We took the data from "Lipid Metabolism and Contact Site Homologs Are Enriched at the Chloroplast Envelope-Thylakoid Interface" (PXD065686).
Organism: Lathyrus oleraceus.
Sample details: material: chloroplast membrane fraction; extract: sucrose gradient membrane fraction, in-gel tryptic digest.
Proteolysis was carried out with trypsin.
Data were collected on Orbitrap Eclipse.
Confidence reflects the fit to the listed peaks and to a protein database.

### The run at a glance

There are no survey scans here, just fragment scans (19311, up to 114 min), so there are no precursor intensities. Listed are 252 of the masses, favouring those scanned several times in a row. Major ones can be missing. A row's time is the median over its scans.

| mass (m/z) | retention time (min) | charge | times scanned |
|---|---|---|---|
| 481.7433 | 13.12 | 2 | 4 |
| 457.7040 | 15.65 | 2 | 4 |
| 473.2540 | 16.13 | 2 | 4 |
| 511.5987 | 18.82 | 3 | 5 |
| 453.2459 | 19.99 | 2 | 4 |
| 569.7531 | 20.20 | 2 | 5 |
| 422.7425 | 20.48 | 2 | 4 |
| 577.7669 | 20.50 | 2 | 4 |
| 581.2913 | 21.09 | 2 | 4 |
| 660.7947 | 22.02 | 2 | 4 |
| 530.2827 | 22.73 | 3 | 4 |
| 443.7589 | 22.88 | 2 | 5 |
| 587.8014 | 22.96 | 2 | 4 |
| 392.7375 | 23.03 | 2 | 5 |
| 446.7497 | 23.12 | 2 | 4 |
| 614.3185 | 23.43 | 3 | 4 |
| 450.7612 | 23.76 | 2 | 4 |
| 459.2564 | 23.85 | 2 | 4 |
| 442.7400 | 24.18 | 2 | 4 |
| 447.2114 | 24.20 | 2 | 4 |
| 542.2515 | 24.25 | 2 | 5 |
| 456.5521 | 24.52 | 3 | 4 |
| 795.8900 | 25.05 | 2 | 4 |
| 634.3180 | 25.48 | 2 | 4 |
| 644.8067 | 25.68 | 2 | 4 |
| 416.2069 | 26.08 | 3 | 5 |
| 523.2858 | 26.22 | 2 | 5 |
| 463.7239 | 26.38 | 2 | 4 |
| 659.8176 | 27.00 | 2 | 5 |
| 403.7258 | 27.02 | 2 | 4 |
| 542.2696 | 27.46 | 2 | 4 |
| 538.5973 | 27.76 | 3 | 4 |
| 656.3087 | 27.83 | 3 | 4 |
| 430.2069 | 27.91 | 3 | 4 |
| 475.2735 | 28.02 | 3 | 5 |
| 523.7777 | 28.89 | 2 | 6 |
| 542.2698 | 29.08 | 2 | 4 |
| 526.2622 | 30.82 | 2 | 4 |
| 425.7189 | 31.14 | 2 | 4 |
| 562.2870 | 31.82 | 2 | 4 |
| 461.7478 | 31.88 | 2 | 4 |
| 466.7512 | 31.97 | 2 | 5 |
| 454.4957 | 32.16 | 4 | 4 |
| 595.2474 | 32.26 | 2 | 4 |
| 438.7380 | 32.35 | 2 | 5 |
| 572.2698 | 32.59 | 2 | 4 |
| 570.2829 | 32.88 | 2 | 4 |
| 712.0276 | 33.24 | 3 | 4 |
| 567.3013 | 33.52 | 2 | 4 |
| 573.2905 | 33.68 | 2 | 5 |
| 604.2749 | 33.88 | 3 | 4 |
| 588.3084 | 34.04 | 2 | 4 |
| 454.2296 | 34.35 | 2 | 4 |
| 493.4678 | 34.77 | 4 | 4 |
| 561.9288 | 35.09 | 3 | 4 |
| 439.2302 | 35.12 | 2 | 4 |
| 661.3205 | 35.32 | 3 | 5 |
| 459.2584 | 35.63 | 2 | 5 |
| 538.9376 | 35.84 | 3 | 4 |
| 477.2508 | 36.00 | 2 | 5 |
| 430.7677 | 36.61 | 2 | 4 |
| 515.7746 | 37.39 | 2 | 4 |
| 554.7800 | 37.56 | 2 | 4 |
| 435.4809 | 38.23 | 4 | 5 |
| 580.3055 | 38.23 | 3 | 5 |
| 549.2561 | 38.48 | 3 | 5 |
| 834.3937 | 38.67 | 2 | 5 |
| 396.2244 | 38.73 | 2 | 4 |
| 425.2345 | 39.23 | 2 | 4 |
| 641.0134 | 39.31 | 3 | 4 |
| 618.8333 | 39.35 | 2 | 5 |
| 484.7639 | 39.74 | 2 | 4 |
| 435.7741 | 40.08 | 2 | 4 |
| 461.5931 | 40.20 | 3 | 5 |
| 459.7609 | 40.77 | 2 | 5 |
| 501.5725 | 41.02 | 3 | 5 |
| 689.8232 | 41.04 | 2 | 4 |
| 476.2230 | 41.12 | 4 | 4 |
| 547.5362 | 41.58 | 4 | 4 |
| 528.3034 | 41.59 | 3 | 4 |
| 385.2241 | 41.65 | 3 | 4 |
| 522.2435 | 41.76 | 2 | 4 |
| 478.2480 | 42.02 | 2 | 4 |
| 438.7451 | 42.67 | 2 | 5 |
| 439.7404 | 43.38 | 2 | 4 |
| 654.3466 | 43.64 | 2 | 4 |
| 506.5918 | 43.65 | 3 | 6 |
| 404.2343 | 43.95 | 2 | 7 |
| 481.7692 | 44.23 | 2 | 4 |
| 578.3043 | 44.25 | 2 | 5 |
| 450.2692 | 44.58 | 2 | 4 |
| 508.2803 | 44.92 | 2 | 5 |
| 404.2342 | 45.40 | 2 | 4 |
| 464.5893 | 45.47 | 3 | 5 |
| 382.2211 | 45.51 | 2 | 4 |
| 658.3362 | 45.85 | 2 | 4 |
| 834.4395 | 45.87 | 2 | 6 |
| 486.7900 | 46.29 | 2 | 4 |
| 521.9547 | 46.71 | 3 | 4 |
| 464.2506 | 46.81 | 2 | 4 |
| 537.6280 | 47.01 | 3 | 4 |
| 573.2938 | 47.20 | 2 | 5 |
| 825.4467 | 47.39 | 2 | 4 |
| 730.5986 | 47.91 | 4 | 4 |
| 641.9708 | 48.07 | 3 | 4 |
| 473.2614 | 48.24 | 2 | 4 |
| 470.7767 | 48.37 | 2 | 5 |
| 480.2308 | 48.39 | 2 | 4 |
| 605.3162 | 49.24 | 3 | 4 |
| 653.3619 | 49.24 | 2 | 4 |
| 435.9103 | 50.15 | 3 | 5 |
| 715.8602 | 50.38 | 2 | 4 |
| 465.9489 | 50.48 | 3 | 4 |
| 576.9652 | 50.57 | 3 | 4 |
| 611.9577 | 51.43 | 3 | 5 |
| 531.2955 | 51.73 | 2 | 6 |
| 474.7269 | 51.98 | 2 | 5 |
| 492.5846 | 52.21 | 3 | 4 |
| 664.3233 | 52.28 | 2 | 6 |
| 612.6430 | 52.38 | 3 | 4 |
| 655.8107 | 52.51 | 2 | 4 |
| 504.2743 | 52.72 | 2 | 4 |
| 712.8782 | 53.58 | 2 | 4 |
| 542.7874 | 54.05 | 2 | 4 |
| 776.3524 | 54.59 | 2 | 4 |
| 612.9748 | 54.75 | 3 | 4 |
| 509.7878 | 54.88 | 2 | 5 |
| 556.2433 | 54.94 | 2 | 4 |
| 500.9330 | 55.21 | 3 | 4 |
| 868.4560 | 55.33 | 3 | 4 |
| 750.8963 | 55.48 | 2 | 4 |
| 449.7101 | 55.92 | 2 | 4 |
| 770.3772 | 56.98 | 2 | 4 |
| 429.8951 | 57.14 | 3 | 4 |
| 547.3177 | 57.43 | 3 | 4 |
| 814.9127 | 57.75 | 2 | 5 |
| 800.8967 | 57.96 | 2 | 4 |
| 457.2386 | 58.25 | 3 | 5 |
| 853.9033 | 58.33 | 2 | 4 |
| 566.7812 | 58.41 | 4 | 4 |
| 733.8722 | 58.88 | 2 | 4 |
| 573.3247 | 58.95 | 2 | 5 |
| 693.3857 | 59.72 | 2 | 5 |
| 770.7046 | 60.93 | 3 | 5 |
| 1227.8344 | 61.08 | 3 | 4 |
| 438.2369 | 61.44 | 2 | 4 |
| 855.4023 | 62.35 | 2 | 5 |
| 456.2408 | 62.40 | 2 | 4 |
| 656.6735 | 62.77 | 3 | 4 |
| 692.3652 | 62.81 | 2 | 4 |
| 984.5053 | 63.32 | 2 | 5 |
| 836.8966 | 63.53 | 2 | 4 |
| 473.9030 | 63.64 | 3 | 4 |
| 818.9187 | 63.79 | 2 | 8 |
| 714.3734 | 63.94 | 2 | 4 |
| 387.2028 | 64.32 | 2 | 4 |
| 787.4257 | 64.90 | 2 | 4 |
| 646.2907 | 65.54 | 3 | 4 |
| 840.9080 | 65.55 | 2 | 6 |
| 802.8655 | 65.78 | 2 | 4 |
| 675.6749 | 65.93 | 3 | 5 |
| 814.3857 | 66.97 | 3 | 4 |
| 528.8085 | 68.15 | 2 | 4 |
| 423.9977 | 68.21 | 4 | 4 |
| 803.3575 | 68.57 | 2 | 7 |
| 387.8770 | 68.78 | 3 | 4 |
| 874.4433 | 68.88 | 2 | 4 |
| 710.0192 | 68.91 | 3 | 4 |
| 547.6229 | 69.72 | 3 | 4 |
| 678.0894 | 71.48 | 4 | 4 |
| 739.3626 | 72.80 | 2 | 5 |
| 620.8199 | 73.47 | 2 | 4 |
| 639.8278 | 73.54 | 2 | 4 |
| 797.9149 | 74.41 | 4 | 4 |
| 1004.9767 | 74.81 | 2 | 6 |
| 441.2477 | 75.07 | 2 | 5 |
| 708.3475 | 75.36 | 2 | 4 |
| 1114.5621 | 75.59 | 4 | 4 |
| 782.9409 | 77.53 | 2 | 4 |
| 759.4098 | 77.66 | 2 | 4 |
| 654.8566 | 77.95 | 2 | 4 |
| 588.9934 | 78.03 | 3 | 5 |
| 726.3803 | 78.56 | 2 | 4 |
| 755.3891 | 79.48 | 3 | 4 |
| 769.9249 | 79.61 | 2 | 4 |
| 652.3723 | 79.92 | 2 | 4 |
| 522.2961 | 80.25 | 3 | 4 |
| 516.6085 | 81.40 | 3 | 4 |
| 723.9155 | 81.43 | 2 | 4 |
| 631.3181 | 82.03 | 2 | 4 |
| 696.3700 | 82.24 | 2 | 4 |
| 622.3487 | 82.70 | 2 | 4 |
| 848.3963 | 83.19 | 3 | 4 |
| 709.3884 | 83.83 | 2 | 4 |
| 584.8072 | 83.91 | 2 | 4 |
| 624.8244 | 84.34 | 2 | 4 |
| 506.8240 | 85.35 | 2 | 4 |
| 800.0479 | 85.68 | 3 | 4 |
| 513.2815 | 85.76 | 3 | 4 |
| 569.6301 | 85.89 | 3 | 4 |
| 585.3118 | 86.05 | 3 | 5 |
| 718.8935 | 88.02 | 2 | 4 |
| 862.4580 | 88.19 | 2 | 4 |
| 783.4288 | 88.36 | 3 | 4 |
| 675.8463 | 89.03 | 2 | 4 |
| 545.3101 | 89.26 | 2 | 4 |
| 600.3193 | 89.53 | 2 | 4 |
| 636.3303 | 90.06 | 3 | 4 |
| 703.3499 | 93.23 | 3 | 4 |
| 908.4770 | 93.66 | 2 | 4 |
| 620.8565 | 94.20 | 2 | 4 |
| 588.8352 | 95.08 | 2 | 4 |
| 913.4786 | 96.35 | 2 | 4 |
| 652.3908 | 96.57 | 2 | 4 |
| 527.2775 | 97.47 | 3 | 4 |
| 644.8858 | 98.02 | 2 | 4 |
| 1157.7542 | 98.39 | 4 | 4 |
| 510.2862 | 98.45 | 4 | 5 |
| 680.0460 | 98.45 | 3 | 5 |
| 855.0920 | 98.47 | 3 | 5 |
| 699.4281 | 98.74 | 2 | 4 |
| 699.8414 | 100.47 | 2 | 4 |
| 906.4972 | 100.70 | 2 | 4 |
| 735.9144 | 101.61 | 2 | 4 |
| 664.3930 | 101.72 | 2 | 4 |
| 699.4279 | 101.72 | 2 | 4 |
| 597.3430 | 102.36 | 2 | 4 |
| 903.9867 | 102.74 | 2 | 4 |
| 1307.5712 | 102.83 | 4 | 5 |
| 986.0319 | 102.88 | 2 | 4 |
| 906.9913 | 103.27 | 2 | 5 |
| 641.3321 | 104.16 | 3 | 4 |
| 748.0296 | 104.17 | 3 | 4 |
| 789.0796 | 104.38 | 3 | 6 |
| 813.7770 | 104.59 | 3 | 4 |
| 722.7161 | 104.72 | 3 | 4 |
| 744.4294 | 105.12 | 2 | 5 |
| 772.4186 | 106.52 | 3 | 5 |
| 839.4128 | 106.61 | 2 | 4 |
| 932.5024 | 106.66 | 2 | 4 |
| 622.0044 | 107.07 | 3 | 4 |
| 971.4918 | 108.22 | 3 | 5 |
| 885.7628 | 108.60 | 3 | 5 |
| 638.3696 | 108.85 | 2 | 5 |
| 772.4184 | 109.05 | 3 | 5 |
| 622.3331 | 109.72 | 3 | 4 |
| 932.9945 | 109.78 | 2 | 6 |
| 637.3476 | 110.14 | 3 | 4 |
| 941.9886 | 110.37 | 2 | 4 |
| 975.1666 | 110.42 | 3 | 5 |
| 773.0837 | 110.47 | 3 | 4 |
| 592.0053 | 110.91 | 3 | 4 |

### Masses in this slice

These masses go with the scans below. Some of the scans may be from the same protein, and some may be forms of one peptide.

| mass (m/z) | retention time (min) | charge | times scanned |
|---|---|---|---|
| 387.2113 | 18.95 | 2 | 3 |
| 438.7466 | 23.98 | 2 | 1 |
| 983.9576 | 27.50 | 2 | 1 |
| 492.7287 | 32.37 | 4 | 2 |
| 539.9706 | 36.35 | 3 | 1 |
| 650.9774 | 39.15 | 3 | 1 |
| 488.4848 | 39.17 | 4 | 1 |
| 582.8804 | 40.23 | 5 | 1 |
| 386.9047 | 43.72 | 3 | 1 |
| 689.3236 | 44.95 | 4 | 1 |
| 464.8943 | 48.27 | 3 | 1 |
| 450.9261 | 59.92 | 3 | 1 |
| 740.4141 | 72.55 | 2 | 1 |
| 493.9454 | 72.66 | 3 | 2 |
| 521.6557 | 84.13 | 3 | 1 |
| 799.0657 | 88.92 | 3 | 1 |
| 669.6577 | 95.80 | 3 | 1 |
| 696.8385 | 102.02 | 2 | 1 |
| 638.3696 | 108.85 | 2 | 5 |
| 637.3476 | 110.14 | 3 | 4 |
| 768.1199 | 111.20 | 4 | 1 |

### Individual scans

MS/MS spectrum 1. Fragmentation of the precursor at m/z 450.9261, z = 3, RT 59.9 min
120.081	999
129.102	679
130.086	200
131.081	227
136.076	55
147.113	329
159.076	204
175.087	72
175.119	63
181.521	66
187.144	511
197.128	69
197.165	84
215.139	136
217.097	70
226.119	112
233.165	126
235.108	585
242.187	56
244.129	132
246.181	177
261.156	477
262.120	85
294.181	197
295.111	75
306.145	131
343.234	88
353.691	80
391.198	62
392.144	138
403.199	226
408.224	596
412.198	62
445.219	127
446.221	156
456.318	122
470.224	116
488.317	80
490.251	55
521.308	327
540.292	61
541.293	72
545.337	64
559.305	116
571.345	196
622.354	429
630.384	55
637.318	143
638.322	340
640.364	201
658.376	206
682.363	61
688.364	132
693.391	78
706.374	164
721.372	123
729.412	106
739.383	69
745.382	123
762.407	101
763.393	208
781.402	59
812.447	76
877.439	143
Ranked matches:
- KITIDSATLFNK, 99%
Fragment matches:
120.081,immonium F
129.102,y1-H2O
408.224,y3
187.144,int. IT-CO
261.156,y2
622.354,y5
147.113,y1
521.308,y4
131.081,y2^2+
763.393,y7-NH3
658.376,b6
159.076,int. SA
640.364,b6-H2O
130.086,y1-NH3
571.345,b5
877.439,y8-H2O
215.139,int. IT
244.129,y2-NH3
456.318,b4
729.412,b7
762.407,y7-H2O
343.234,b3
262.120,int. FN
693.391,y6
812.447,b8-H2O
197.128,int. IT-H2O
391.198,y3-NH3
242.187,b2
630.384,a6

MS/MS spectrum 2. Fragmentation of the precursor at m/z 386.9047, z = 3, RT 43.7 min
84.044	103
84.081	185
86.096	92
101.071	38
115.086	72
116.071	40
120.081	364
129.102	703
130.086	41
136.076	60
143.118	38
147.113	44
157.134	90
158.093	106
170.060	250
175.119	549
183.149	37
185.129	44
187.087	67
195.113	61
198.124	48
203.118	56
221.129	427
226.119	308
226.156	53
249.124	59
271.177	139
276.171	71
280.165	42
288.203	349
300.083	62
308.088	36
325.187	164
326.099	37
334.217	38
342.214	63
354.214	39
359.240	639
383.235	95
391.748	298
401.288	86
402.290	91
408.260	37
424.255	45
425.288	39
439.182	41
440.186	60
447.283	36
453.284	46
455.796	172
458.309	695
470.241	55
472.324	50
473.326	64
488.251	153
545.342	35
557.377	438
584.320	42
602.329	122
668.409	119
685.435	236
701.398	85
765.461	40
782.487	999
Ranked matches:
- TFKPQVVALR, 99%
Fragment matches:
782.487,y7
458.309,y4
359.240,y3
175.119,y1
557.377,y5
221.129,a2
120.081,immonium F
288.203,y2
226.119,int. PQ
391.748,y7^2+
685.435,y6
84.081,immonium K-NH3
455.796,y8^2+
325.187,int. PQV
271.177,y2-NH3
602.329,b5
668.409,y6-NH3
158.093,y1-NH3
84.044,immonium Q-NH3
383.235,y7-NH3^2+
86.096,immonium L/I
157.134,int. AL-CO
701.398,b6
276.171,int. FK
342.214,y3-NH3
249.124,b2
226.156,int. KP
198.124,int. PQ-CO
453.284,int. KPQV
424.255,int. PQVV
185.129,int. AL
584.320,b5-H2O
765.461,y7-NH3
354.214,int. KPQ
101.071,immonium Q
447.283,y8-NH3^2+

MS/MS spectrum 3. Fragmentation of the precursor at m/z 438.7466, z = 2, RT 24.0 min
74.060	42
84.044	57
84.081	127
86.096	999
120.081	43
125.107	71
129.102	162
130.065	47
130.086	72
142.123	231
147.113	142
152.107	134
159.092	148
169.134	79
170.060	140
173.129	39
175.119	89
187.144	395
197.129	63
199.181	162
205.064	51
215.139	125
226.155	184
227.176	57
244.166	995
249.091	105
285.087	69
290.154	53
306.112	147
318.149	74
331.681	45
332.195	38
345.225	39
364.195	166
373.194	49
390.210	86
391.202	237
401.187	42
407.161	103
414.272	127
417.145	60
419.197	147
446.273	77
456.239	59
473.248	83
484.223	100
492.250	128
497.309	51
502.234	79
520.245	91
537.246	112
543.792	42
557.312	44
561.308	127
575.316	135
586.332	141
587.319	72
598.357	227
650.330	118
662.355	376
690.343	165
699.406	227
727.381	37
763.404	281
Ranked matches:
- LTTM(+15.99)GIPK, 99%
Fragment matches:
86.096,immonium L/I
244.166,y2
187.144,a2
662.355,y6
763.404,y7
598.357,y6-CH4SO
699.406,y7-CH4SO
226.155,y2-H2O
129.102,y1-H2O
306.112,int. TM(+15.99)G
419.197,int. TM(+15.99)GI
147.113,y1
492.250,a5
414.272,y4
84.081,immonium K-NH3
561.308,y5
215.139,b2
249.091,int. TM(+15.99)
407.161,int. TTM(+15.99)G
520.245,b5
502.234,b5-H2O
318.149,int. M(+15.99)GI
130.086,y1-NH3
197.129,b2-H2O
205.064,int. M(+15.99)G
497.309,y5-CH4SO
331.681,y6^2+
74.060,immonium T

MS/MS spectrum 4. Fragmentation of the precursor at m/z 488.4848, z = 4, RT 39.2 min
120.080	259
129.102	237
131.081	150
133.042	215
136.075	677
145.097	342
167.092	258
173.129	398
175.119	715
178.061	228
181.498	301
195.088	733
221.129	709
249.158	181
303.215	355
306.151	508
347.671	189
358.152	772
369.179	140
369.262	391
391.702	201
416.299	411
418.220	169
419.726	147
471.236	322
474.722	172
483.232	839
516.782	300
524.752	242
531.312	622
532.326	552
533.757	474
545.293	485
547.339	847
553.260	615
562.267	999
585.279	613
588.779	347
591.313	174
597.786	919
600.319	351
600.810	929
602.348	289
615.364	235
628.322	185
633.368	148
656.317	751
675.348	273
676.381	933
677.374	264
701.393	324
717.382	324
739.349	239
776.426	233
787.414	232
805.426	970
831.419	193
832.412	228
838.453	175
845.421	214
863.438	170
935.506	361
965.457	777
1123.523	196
Ranked matches:
- GHYLNATAGTC(+57.02)EEMLKR, 99%
Fragment matches:
562.267,y9^2+
805.426,y6
676.381,y5
597.786,y10^2+
547.339,y4
483.232,y7^2+
965.457,y7
358.152,b3
656.317,b6
195.088,b2
175.119,y1
136.075,immonium Y
553.260,y9-H2O^2+
585.279,b5
533.757,y8^2+
416.299,y3
303.215,y2
588.779,y10-H2O^2+
471.236,b4
167.092,a2
524.752,y8-H2O^2+
739.349,b7-H2O
787.414,y6-H2O
133.042,immonium C(cam)
1123.523,y9
628.322,a6
474.722,y7-NH3^2+

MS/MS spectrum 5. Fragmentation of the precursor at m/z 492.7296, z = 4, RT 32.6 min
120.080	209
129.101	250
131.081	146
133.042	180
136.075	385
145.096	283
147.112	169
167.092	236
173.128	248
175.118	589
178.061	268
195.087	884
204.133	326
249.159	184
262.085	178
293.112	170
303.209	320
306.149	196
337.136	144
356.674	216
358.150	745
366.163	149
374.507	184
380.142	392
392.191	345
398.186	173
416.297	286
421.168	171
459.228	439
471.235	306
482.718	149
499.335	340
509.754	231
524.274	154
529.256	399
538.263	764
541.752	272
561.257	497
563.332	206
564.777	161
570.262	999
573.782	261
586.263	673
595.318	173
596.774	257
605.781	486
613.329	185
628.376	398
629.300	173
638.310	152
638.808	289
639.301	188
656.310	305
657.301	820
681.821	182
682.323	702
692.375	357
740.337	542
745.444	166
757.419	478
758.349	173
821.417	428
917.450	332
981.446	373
Against scan 4, this peptide measures about 16.98 Da heavier. Shared peaks include scan 4's b2, b3, b4, y1, y2 and y3.
Ranked matches:
- GHYLN(+0.98)ATAGTC(+57.02)EEM(+15.99)LKR, 99%
Fragment matches:
570.262,y9^2+
195.087,b2
657.301,b6
538.263,y9-CH4SO^2+
358.150,b3
586.263,b5
175.118,y1
740.337,b7-H2O
561.257,y9-H2O^2+
605.781,y10^2+
757.419,y6-CH4SO
821.417,y6
628.376,y5-CH4SO
136.075,immonium Y
981.446,y7
692.375,y5
499.335,y4-CH4SO
917.450,y7-CH4SO
303.209,y2
471.235,b4
656.310,y11^2+
416.297,y3
541.752,y8^2+
573.782,y10-CH4SO^2+
596.774,y10-H2O^2+
167.092,a2
509.754,y8-CH4SO^2+
563.332,y4
133.042,immonium C(cam)
262.085,int. TC(+57.02)
629.300,a6
758.349,b7
482.718,y7-NH3^2+

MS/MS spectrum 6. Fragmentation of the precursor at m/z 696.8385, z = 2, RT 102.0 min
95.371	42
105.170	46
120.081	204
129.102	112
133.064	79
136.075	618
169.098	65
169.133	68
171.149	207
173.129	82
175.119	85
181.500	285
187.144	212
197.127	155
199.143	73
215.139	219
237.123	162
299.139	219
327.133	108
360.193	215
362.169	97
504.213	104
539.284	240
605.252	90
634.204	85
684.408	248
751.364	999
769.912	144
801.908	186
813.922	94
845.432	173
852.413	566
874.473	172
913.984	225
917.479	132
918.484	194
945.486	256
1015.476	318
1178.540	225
Ranked matches:
- LTYYTPDYQTK, 99%
Fragment matches:
751.364,y6
136.075,immonium Y
852.413,y7
1015.476,y8
539.284,y4
1178.540,y9
215.139,b2
299.139,int. YY-CO
360.193,b3-H2O
187.144,a2
197.127,b2-H2O
129.102,y1-H2O
327.133,int. YY
504.213,int. PDYQ
362.169,int. YTP

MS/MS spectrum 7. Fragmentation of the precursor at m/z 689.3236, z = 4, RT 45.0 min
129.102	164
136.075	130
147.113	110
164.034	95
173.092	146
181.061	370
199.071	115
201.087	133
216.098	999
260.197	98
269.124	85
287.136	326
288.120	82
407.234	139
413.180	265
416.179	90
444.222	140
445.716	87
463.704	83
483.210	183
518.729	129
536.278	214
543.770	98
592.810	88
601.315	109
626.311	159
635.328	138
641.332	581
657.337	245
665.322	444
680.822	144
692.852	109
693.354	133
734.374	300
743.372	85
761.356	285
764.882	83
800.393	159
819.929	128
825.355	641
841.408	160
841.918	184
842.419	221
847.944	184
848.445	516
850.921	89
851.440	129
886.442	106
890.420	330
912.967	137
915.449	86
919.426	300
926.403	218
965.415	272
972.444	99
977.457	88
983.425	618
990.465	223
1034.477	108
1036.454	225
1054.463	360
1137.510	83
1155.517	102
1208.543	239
Ranked matches:
- SQAETGEIKGHYLNATAGTC(+57.02)EEM(+15.99)LK, 99%
Fragment matches:
216.098,b2
825.355,y6
983.425,y8
665.322,y5
1054.463,y9
287.136,b3
919.426,y8-CH4SO
761.356,y6-CH4SO
965.415,y8-H2O
413.180,y6^2+
1208.543,y11-H2O
1036.454,y9-H2O
990.465,y9-CH4SO
842.419,b16-NH3^2+
926.403,y7
536.278,y4
841.918,b16-H2O^2+
483.210,y8-H2O^2+
129.102,y1-H2O
800.393,b15^2+
173.092,int. AT
407.234,y3
201.087,int. AE
136.075,immonium Y
518.729,y9-H2O^2+
199.071,b2-NH3
147.113,y1
886.442,b17^2+
1155.517,y10
260.197,y2
416.179,b4
850.921,b16^2+
269.124,b3-H2O
764.882,b14^2+
1137.510,y10-H2O
463.704,y7^2+
288.120,int. ETG

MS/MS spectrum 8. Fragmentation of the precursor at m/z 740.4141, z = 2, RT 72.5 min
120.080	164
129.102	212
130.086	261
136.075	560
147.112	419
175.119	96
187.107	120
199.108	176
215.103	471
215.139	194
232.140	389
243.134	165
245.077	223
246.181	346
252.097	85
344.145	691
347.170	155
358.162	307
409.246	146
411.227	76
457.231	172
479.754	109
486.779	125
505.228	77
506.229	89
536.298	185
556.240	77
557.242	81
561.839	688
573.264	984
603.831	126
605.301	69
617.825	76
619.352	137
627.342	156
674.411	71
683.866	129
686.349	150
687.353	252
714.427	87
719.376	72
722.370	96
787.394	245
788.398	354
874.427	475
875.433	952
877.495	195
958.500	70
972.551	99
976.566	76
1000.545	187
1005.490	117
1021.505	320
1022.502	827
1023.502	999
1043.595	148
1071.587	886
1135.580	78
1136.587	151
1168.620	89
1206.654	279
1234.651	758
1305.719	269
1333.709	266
Ranked matches:
- LEDLRIPYAYVK, 99%
Fragment matches:
1071.587,b9
1234.651,b10
561.839,y9^2+
136.075,immonium Y
147.112,y1
246.181,y2
358.162,b3
1206.654,a10
1305.719,a11
1333.709,b11
130.086,y1-NH3
129.102,y1-H2O
215.139,a2
1000.545,b8
536.298,b9^2+
243.134,b2
627.342,b5
1043.595,a9
409.246,y3
619.352,y10^2+
683.866,y11^2+
972.551,a8
617.825,b10^2+
Likely co-fragmented peptide: VDELFSTIPEDGR (2+), giving y1 175.119, b2 215.103, y2 232.140, b3 344.145, y3 347.170, b4 457.231, y5 573.264, y6 686.349, y7 787.394, y8 874.427

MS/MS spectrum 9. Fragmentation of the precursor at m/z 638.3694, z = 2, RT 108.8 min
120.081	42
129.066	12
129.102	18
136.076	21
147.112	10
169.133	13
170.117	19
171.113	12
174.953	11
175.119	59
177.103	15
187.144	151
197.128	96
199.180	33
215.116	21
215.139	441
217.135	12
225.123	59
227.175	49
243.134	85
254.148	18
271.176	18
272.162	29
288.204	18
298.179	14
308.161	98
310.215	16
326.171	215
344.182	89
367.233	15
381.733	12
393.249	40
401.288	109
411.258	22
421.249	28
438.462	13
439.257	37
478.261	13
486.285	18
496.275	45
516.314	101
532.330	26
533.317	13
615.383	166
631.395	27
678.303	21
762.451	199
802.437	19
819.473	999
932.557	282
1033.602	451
Ranked matches:
- EITLGFVDLLR, 99%
Fragment matches:
819.473,y7
1033.602,y9
215.139,a2
932.557,y8
326.171,b3-H2O
762.451,y6
615.383,y5
401.288,y3
516.314,y4
344.182,b3
243.134,b2
175.119,y1
225.123,b2-H2O
227.175,int. LL
496.275,b5-H2O
120.081,immonium F
439.257,b4-H2O
199.180,int. LL-CO
272.162,int. TLG
254.148,int. TLG-H2O
288.204,y2
271.176,y2-NH3
381.733,y6^2+
171.113,int. LG

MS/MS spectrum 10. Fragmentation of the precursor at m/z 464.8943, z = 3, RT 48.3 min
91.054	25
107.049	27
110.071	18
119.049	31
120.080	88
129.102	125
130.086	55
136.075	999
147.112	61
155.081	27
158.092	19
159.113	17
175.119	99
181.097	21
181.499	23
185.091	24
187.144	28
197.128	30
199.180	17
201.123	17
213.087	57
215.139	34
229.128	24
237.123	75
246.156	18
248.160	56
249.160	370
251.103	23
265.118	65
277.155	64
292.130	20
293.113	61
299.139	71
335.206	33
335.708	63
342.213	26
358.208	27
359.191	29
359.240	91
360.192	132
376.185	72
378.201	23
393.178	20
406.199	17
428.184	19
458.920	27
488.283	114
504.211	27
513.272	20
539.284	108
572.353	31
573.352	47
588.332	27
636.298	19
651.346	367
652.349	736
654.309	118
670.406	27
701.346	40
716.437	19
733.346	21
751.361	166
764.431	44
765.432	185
The same neutral mass as scan 6, at another charge, but 54 min earlier. Recurring here: scan 6's b2, y4 and y6.
Ranked matches:
- LTYYTPDYQTK, 99%
Fragment matches:
136.075,immonium Y
751.361,y6
360.192,b3-H2O
129.102,y1-H2O
654.309,y5
539.284,y4
376.185,y6^2+
147.112,y1
248.160,y2
130.086,y1-NH3
215.139,b2
197.128,b2-H2O
359.191,y3-NH3
187.144,a2
504.211,int. PDYQ
358.208,y3-H2O
378.201,b3
733.346,y6-H2O
393.178,int. YQT
428.184,int. TYY
636.298,y5-H2O
Likely co-fragmented peptide: YLYEIAR (2+), giving y1 175.119, y2 246.156, b2 277.155, y3 359.240, y4 488.283, y5 651.346, y6 764.431

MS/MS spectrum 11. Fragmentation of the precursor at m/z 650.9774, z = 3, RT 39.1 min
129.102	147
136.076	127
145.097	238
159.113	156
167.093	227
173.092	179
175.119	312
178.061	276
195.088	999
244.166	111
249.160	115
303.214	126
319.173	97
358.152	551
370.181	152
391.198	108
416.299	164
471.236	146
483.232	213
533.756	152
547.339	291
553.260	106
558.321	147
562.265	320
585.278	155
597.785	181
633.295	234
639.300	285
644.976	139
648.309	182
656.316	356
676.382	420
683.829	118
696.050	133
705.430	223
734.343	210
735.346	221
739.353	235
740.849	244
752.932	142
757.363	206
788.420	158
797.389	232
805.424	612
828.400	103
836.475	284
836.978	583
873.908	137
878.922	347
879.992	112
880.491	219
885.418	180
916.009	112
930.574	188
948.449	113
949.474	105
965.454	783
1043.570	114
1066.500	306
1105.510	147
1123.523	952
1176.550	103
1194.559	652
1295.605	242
Same neutral mass as scan 4, at another charge and at about the same time. Shared peaks include scan 4's y5, y6, y7, y7^2+, y8^2+, y9, y9^2+ and y10^2+.
Ranked matches:
- GHYLNATAGTC(+57.02)EEMLKR, 99%
Fragment matches:
195.088,b2
1123.523,y9
965.454,y7
1194.559,y10
805.424,y6
358.152,b3
676.382,y5
656.316,b6
878.922,y15^2+
562.265,y9^2+
175.119,y1
1066.500,y8
547.339,y4
740.849,y13^2+
1295.605,y11
145.097,int. AT-CO
739.353,b7-H2O
797.389,y14^2+
167.093,a2
483.232,y7^2+
757.363,b7
648.309,y11^2+
597.785,y10^2+
885.418,b9
173.092,int. AT
416.299,y3
585.278,b5
533.756,y8^2+
370.181,b7-H2O^2+
1105.510,y9-H2O
471.236,b4
644.976,precursor-H2O^3+
136.076,immonium Y
303.214,y2
683.829,y12^2+
391.198,int. YLN
553.260,y9-H2O^2+
828.400,b8
1176.550,y10-H2O

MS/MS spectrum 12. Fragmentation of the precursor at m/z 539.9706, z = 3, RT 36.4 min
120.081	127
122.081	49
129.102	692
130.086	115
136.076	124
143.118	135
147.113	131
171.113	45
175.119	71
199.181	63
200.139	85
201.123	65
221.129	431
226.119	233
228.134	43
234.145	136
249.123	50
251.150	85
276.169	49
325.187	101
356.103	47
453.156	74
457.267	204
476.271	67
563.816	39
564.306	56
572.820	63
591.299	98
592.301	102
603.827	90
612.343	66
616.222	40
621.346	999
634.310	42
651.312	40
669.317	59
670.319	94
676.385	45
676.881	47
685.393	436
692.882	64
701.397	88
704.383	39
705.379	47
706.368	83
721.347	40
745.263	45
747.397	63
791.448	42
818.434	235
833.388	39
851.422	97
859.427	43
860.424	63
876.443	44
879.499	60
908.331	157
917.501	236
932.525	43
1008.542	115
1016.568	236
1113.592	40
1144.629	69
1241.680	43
Against scan 2, the neutral mass is about 459.20 Da heavier. Recurring here: scan 2's b2 and b6. Shifted by that mass: scan 2's y1 to 634.310 (y5 here), y2 to 747.397 (y6 here), y3 to 818.434 (y7 here), y4 to 917.501 (y8 here), y5 to 1016.568 (y9 here).
Ranked matches:
- TFKPQVVALRDESK, 99%
Fragment matches:
621.346,y11^2+
129.102,y1-H2O
685.393,y12^2+
221.129,a2
1016.568,y9
917.501,y8
818.434,y7
226.119,int. PQ
457.267,y12^3+
234.145,y2
143.118,int. VA-CO
147.113,y1
120.081,immonium F
130.086,y1-NH3
325.187,int. PQV
701.397,b6
200.139,int. QV-CO
1144.629,y10
612.343,y11-H2O^2+
692.882,b12^2+
572.820,y10^2+
747.397,y6
564.306,y10-NH3^2+
249.123,b2
276.169,int. FK
676.881,y12-NH3^2+
171.113,int. VA
676.385,y12-H2O^2+
1241.680,y11
228.134,int. QV
634.310,y5
563.816,y10-H2O^2+
Likely co-fragmented peptide: LHTTSEAGNLDSLEK (3+), giving b2 251.150, y4 476.271, y5 591.299, b6 669.317, y6 704.383

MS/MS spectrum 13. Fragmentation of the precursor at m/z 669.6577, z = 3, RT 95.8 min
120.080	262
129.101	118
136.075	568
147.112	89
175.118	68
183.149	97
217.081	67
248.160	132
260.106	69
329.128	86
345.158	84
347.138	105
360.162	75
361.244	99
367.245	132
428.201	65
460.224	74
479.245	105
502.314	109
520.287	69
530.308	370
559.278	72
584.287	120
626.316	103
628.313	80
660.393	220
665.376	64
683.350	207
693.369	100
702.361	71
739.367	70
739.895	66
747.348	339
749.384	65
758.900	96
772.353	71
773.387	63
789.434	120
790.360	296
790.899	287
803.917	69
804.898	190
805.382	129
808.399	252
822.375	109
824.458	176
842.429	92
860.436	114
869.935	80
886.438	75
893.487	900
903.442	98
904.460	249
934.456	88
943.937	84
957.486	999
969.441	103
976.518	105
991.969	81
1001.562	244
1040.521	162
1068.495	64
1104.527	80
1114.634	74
Ranked matches:
- VC(+57.02)SVIC(+57.02)ALM(+15.99)PLYVM(+15.99)YR, 99%
Fragment matches:
957.486,y7
893.487,y7-CH4SO
136.075,immonium Y
747.348,y5
790.360,b7
683.350,y5-CH4SO
1040.521,y8-CH4SO
584.287,y4
860.436,y6
479.245,y7^2+
347.138,b3
903.442,b8
329.128,b3-H2O
345.158,int. IC(+57.02)A
1104.527,y8
460.224,int. C(+57.02)SVI
772.353,b7-H2O
260.106,b2
520.287,y4-CH4SO
175.118,y1
428.201,b4-H2O
Likely co-fragmented peptide: RPIYYDEGTRPM(+15.99)LYDEGLEITK (4+), giving y1 147.112, y2 248.160, y3 361.244, b3 367.245, b4 530.308, y6 660.393, b5 693.369, y7 789.434, b6 808.399, y8 904.460

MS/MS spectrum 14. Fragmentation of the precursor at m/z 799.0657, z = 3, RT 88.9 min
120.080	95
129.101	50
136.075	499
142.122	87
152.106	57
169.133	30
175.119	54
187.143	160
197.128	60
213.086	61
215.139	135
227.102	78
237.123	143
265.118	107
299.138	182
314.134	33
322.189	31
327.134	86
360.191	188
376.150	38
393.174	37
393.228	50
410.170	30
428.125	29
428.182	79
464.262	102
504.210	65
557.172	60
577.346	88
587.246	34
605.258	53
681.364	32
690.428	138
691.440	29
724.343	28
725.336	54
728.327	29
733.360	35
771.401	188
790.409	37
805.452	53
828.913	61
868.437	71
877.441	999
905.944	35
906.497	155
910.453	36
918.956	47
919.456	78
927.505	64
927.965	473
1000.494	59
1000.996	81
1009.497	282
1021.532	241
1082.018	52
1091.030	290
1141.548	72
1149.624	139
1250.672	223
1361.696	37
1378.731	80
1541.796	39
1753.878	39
Compared with scan 6, the neutral mass is about 1002.51 Da heavier. Shared peaks include that scan's b2. Moved by the same mass: scan 6's y4 to 1541.796 (y13 here), y6 to 1753.878 (y15 here).
Ranked matches:
- LTYYTPDYQTKDTDILAAFR, 99%
Fragment matches:
877.441,y15^2+
136.075,immonium Y
927.965,y16^2+
1091.030,y18^2+
1009.497,y17^2+
1021.532,y9
1250.672,y11
360.191,b3-H2O
771.401,y13^2+
299.138,int. YY-CO
187.143,a2
906.497,y8
237.123,int. TY-CO
1149.624,y10
690.428,y6
215.139,b2
265.118,int. TY
464.262,y4
120.080,immonium F
577.346,y5
327.134,int. YY
1000.996,y17-H2O^2+ M+1
1378.731,y12
428.182,int. TYY
919.456,y16-NH3^2+
1141.548,y19^2+
868.437,y15-H2O^2+
504.210,int. PDYQ
828.913,y14^2+
213.086,int. PD
197.128,b2-H2O
1000.494,y17-H2O^2+
175.119,y1
605.258,int. PDYQT
805.452,y7
1082.018,y18-H2O^2+
393.228,y3
918.956,y16-H2O^2+
1541.796,y13
1753.878,y15
376.150,int. PDY
393.174,int. YQT
1361.696,y12-NH3
314.134,int. TPD
681.364,y12-NH3^2+
322.189,y2
410.170,int. TYY-H2O

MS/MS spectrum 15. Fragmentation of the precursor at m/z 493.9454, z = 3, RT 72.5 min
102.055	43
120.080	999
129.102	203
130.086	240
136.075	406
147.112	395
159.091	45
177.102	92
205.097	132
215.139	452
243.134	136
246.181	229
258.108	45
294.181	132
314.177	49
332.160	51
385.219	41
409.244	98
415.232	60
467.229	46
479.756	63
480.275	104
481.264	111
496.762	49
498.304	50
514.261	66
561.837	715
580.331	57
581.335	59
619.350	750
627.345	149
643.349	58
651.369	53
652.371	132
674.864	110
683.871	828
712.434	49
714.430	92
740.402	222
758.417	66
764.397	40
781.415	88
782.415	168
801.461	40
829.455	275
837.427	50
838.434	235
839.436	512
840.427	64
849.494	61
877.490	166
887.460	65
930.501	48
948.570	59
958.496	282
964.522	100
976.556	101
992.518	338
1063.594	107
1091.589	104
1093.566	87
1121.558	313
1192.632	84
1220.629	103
The same neutral mass as scan 8, at another charge and at about the same time. Recurring here: scan 8's b2, b5, y1, y2, y3, y9^2+, y10^2+ and y11^2+.
Ranked matches:
- LEDLRIPYAYVK, 99%
Fragment matches:
683.871,y11^2+
619.350,y10^2+
561.837,y9^2+
215.139,a2
136.075,immonium Y
147.112,y1
130.086,y1-NH3
246.181,y2
740.402,y6
129.102,y1-H2O
627.345,b5
243.134,b2
674.864,y11-H2O^2+
409.244,y3
514.261,int. EDLR
643.349,y5
332.160,int. PYA
498.304,int. DLRI
314.177,b5^2+
102.055,immonium E
385.219,int. DLR

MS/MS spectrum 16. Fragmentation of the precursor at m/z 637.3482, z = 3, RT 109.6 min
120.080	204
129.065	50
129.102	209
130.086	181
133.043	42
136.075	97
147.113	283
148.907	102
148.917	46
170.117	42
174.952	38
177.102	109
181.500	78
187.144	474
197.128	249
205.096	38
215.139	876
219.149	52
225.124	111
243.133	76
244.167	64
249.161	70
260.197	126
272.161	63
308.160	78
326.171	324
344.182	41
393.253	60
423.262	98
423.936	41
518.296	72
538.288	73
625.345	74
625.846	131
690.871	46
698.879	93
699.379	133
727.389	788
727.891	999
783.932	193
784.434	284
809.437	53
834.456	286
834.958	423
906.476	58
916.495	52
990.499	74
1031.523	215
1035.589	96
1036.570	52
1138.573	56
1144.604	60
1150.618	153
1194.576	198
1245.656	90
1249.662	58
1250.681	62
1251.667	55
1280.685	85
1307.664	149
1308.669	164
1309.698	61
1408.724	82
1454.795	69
Relative to scan 9, the neutral mass is about 634.30 Da heavier. Shared peaks include scan 9's b2 and b3. Moved by the same mass, divided by the ion's charge: scan 9's y3 to 1035.589 (y8 here), y4 to 1150.618 (y9 here), y6^2+ to 698.879 (y11^2+ here).
Ranked matches:
- EITLGFVDLLRDDYIK, 99%
Fragment matches:
727.891,y12^2+ M+1
215.139,a2
727.389,y12^2+
834.958,y14^2+ M+1
326.171,b3-H2O
834.456,y14^2+
784.434,y13^2+ M+1
147.113,y1
129.102,y1-H2O
120.080,immonium F
783.932,y13^2+
130.086,y1-NH3
1150.618,y9
699.379,y11^2+ M+1
260.197,y2
225.124,b2-H2O
177.102,int. GF-CO
423.262,y3
136.075,immonium Y
1035.589,y8
698.879,y11^2+
243.133,b2
625.345,y10^2+
538.288,y4
518.296,y8^2+
272.161,int. TLG
344.182,b3
205.096,int. GF

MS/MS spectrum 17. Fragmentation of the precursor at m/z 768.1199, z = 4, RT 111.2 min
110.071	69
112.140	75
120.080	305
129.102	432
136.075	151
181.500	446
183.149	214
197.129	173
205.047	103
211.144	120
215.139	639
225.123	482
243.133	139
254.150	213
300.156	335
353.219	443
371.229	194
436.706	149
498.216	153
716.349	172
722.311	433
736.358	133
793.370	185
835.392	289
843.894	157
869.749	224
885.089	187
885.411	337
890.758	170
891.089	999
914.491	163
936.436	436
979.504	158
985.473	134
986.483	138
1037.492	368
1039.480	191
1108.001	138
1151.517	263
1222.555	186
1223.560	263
Ranked matches:
- ELGVPIVM(+15.99)HDYLTGGFTAN(+0.98)TTLSHYC(+57.02)R, 85%
Fragment matches:
891.089,y23^3+
215.139,a2
225.123,b2-H2O
936.436,y7
722.311,y5
1037.492,y8
300.156,b3
120.080,immonium F
835.392,y6
1223.560,y10
183.149,int. PI-CO
254.150,int. GVP
1039.480,y18^2+
1222.555,y21-NH3^2+
793.370,y14^2+
197.129,int. VP
843.894,y15^2+
498.216,y3
136.075,immonium Y
243.133,b2
1108.001,y19^2+
211.144,int. PI
110.071,immonium H

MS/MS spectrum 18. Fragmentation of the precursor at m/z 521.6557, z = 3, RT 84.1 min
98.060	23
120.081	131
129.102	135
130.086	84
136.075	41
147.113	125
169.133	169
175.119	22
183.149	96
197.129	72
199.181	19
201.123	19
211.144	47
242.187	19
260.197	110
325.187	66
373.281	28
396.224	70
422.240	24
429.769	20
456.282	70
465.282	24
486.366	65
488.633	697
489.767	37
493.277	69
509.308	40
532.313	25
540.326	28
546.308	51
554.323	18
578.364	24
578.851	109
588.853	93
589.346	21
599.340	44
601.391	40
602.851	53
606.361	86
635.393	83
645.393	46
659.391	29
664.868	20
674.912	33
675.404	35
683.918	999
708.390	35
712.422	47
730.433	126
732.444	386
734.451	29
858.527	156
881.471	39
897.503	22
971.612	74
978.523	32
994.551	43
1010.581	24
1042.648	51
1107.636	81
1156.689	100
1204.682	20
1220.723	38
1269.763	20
Ranked matches:
- VPPLNALKEDLLLK, 99%
Fragment matches:
683.918,y12^2+
488.633,y13^3+
732.444,y13^2+
169.133,a2
858.527,y7
129.102,y1-H2O
730.433,y6
147.113,y1
260.197,y2
578.851,y10^2+
1156.689,y10
183.149,int. PL-CO
606.361,int. PPLNAL
130.086,y1-NH3
635.393,y11^2+
971.612,y8
197.129,b2
396.224,int. PLNA
456.282,y12^3+
493.277,int. PPLNA
325.187,int. PLN
486.366,y4
1042.648,y9
211.144,int. PL
712.422,y6-H2O
601.391,y5
509.308,int. PLNAL
675.404,y12-NH3^2+
674.912,y12-H2O^2+
373.281,y3
422.240,int. PPLN
429.769,y7^2+
242.187,y2-H2O

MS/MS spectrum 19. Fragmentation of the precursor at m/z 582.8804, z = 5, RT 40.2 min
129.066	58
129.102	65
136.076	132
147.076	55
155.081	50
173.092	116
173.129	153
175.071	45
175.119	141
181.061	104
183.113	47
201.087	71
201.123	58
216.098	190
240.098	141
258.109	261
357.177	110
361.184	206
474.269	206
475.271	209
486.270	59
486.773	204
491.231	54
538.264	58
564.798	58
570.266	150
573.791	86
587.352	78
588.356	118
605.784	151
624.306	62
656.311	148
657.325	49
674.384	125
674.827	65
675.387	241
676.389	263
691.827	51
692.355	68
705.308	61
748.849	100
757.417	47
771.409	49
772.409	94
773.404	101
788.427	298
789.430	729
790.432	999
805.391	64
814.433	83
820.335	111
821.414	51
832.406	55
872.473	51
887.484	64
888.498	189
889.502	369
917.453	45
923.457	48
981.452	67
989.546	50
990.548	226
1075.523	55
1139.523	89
Compared with scan 7, this peptide measures about 156.10 Da heavier. Recurring here: that scan's b2. Moved by the same mass, divided by the ion's charge: scan 7's y5 to 821.414 (y6 here), y6 to 981.452 (y7 here), y6^2+ to 491.231 (y7^2+ here), y8 to 1139.523 (y9 here).
Ranked matches:
- SQAETGEIKGHYLNATAGTC(+57.02)EEM(+15.99)LKR, 90%
Fragment matches:
216.098,b2
605.784,y10^2+
570.266,y9^2+
656.311,y11^2+
175.119,y1
136.076,immonium Y
748.849,y13^2+
1139.523,y9
981.452,y7
805.391,y14^2+
624.306,y11-CH4SO^2+
538.264,y9-CH4SO^2+
1075.523,y9-CH4SO
832.406,y22^3+
491.231,y7^2+
821.414,y6
691.827,y12^2+
917.453,y7-CH4SO
Likely co-fragmented peptide: SSTVNSIIGER (2+), giving b2 175.071, y3 361.184, y4 474.269, y5 587.352, y6 674.384, y7 788.427

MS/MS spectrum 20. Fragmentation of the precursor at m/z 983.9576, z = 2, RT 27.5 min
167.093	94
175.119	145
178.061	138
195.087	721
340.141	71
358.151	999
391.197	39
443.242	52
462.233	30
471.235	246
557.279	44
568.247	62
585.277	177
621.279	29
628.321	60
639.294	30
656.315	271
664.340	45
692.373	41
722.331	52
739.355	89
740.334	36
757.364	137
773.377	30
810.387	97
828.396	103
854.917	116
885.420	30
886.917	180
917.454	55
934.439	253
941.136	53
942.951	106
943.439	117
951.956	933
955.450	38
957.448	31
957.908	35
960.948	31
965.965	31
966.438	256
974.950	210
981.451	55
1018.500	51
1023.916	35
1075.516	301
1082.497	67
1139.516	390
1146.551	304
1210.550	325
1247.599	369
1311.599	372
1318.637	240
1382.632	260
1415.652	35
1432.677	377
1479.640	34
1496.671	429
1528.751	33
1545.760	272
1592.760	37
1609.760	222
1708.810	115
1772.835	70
Compared with scan 5, the neutral mass is about 0.99 Da lighter. The peaks in common include that scan's b2, b3, b4, y1, y5 and y7. Shifted by that mass: scan 5's b5 to 585.277, b6 to 656.315, b7 to 757.364.
Ranked matches:
- GHYLNATAGTC(+57.02)EEM(+15.99)LKR, 99%
Fragment matches:
358.151,b3
951.956,precursor-CH4SO^2+
195.087,b2
1496.671,y13
1139.516,y9
1432.677,y13-CH4SO
1311.599,y11
1247.599,y11-CH4SO
1210.550,y10
1146.551,y10-CH4SO
1075.516,y9-CH4SO
1545.760,y14-CH4SO
656.315,b6
1382.632,y12
471.235,b4
1318.637,y12-CH4SO
1609.760,y14
974.950,precursor-H2O^2+
886.917,y15^2+
585.277,b5
175.119,y1
757.364,b7
854.917,y15-CH4SO^2+
828.396,b8
810.387,b8-H2O
167.093,a2
739.355,b7-H2O
340.141,b3-H2O
1772.835,y15
1082.497,y8
568.247,b5-NH3
628.321,a6
981.451,y7
917.454,y7-CH4SO
443.242,a4
1018.500,y8-CH4SO
557.279,a5
692.373,y5
391.197,int. YLN
955.450,y16^2+
740.334,b7-NH3
1479.640,y13-NH3
885.420,b9
639.294,b6-NH3
462.233,int. YLNA

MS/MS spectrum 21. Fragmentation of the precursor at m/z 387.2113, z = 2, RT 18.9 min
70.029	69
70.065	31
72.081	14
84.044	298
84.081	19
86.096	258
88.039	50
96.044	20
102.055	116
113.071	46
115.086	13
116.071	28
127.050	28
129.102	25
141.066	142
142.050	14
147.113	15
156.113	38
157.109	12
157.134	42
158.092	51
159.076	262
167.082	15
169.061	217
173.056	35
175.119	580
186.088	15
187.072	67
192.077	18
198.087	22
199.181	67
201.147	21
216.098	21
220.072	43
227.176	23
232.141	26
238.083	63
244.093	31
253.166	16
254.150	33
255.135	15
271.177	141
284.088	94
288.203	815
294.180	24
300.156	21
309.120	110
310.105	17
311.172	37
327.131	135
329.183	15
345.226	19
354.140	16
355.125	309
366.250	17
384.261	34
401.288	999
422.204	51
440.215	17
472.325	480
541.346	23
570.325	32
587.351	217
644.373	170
Ranked matches:
- EGN(+0.98)AIIR, 99%
Fragment matches:
401.288,y3
288.203,y2
175.119,y1
472.325,y4
355.125,b4-H2O
84.044,immonium E-H2O
159.076,a2
86.096,immonium L/I
169.061,b2-H2O
587.351,y5
644.373,y6
271.177,y2-NH3
102.055,a1
284.088,b3-H2O
187.072,b2
199.181,int. II-CO
158.092,y1-NH3
173.056,int. GN(+0.98)
384.261,y3-NH3
570.325,y5-NH3
244.093,int. GN(+0.98)A
294.180,y5^2+
227.176,int. II
300.156,int. N(+0.98)AI
157.109,y1-H2O

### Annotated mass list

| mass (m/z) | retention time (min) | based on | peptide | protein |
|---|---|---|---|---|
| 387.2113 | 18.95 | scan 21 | EGN(+0.98)AIIR | rbcL |
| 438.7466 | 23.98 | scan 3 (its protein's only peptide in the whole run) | LTTM(+15.99)GIPK | Uncharacterized protein (A0A9D5BQ75) (rests on one peptide) |
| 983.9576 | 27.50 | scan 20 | GHYLNATAGTC(+57.02)EEM(+15.99)LKR | rbcL |
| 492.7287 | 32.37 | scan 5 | GHYLN(+0.98)ATAGTC(+57.02)EEM(+15.99)LKR | rbcL |
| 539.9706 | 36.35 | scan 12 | TFKPQVVALRDESK | 1-deoxy-D-xylulose-5-phosphate reductoisomerase (A0A9D4XM75) |
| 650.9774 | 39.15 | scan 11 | GHYLNATAGTC(+57.02)EEMLKR | rbcL |
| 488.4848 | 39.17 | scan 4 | GHYLNATAGTC(+57.02)EEMLKR | rbcL |
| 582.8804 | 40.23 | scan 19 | SQAETGEIKGHYLNATAGTC(+57.02)EEM(+15.99)LKR | rbcL |
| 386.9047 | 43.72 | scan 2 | TFKPQVVALR | 1-deoxy-D-xylulose-5-phosphate reductoisomerase (A0A9D4XM75) |
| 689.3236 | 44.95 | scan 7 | SQAETGEIKGHYLNATAGTC(+57.02)EEM(+15.99)LK | rbcL |
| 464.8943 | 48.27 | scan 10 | LTYYTPDYQTK | rbcL |
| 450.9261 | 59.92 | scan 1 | KITIDSATLFNK | 1-deoxy-D-xylulose-5-phosphate reductoisomerase (A0A9D4XM75) |
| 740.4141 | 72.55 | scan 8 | LEDLRIPYAYVK | rbcL |
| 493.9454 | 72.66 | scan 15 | LEDLRIPYAYVK | rbcL |
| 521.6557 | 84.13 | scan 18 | VPPLNALKEDLLLK | phosphatidate cytidylyltransferase (A0A9D4WU11) |
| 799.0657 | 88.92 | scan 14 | LTYYTPDYQTKDTDILAAFR | rbcL |
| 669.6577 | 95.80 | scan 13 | VC(+57.02)SVIC(+57.02)ALM(+15.99)PLYVM(+15.99)YR | phosphatidate cytidylyltransferase (A0A9D4WU11) |
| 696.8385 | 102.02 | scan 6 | LTYYTPDYQTK | rbcL |
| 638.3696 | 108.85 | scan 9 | EITLGFVDLLR | rbcL |
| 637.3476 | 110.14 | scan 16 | EITLGFVDLLRDDYIK | rbcL |
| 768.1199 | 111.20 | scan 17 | ELGVPIVM(+15.99)HDYLTGGFTAN(+0.98)TTLSHYC(+57.02)R | rbcL |

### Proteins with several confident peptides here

- Scans 1, 2 and 12: 3 peptides of 1-deoxy-D-xylulose-5-phosphate reductoisomerase (KIW84_046107, A0A9D4XM75). These scans cover residues 122-135 and 281-292 of its 467 residues.
- Scans 4, 5, 6, 7, 8, 9, 10, 11, 14, 15, 16, 17, 19, 20 and 21: 10 peptides of Ribulose bisphosphate carboxylase large chain (rbcL, P04717). These scans cover residues 22-41, 135-146, 228-253, 259-285, 340-355 and 440-446 of its 475 residues.
- Scans 13 and 18: 2 peptides of phosphatidate cytidylyltransferase (KIW84_054312, A0A9D4WU11). These scans cover residues 66-79 and 150-165 of its 381 residues.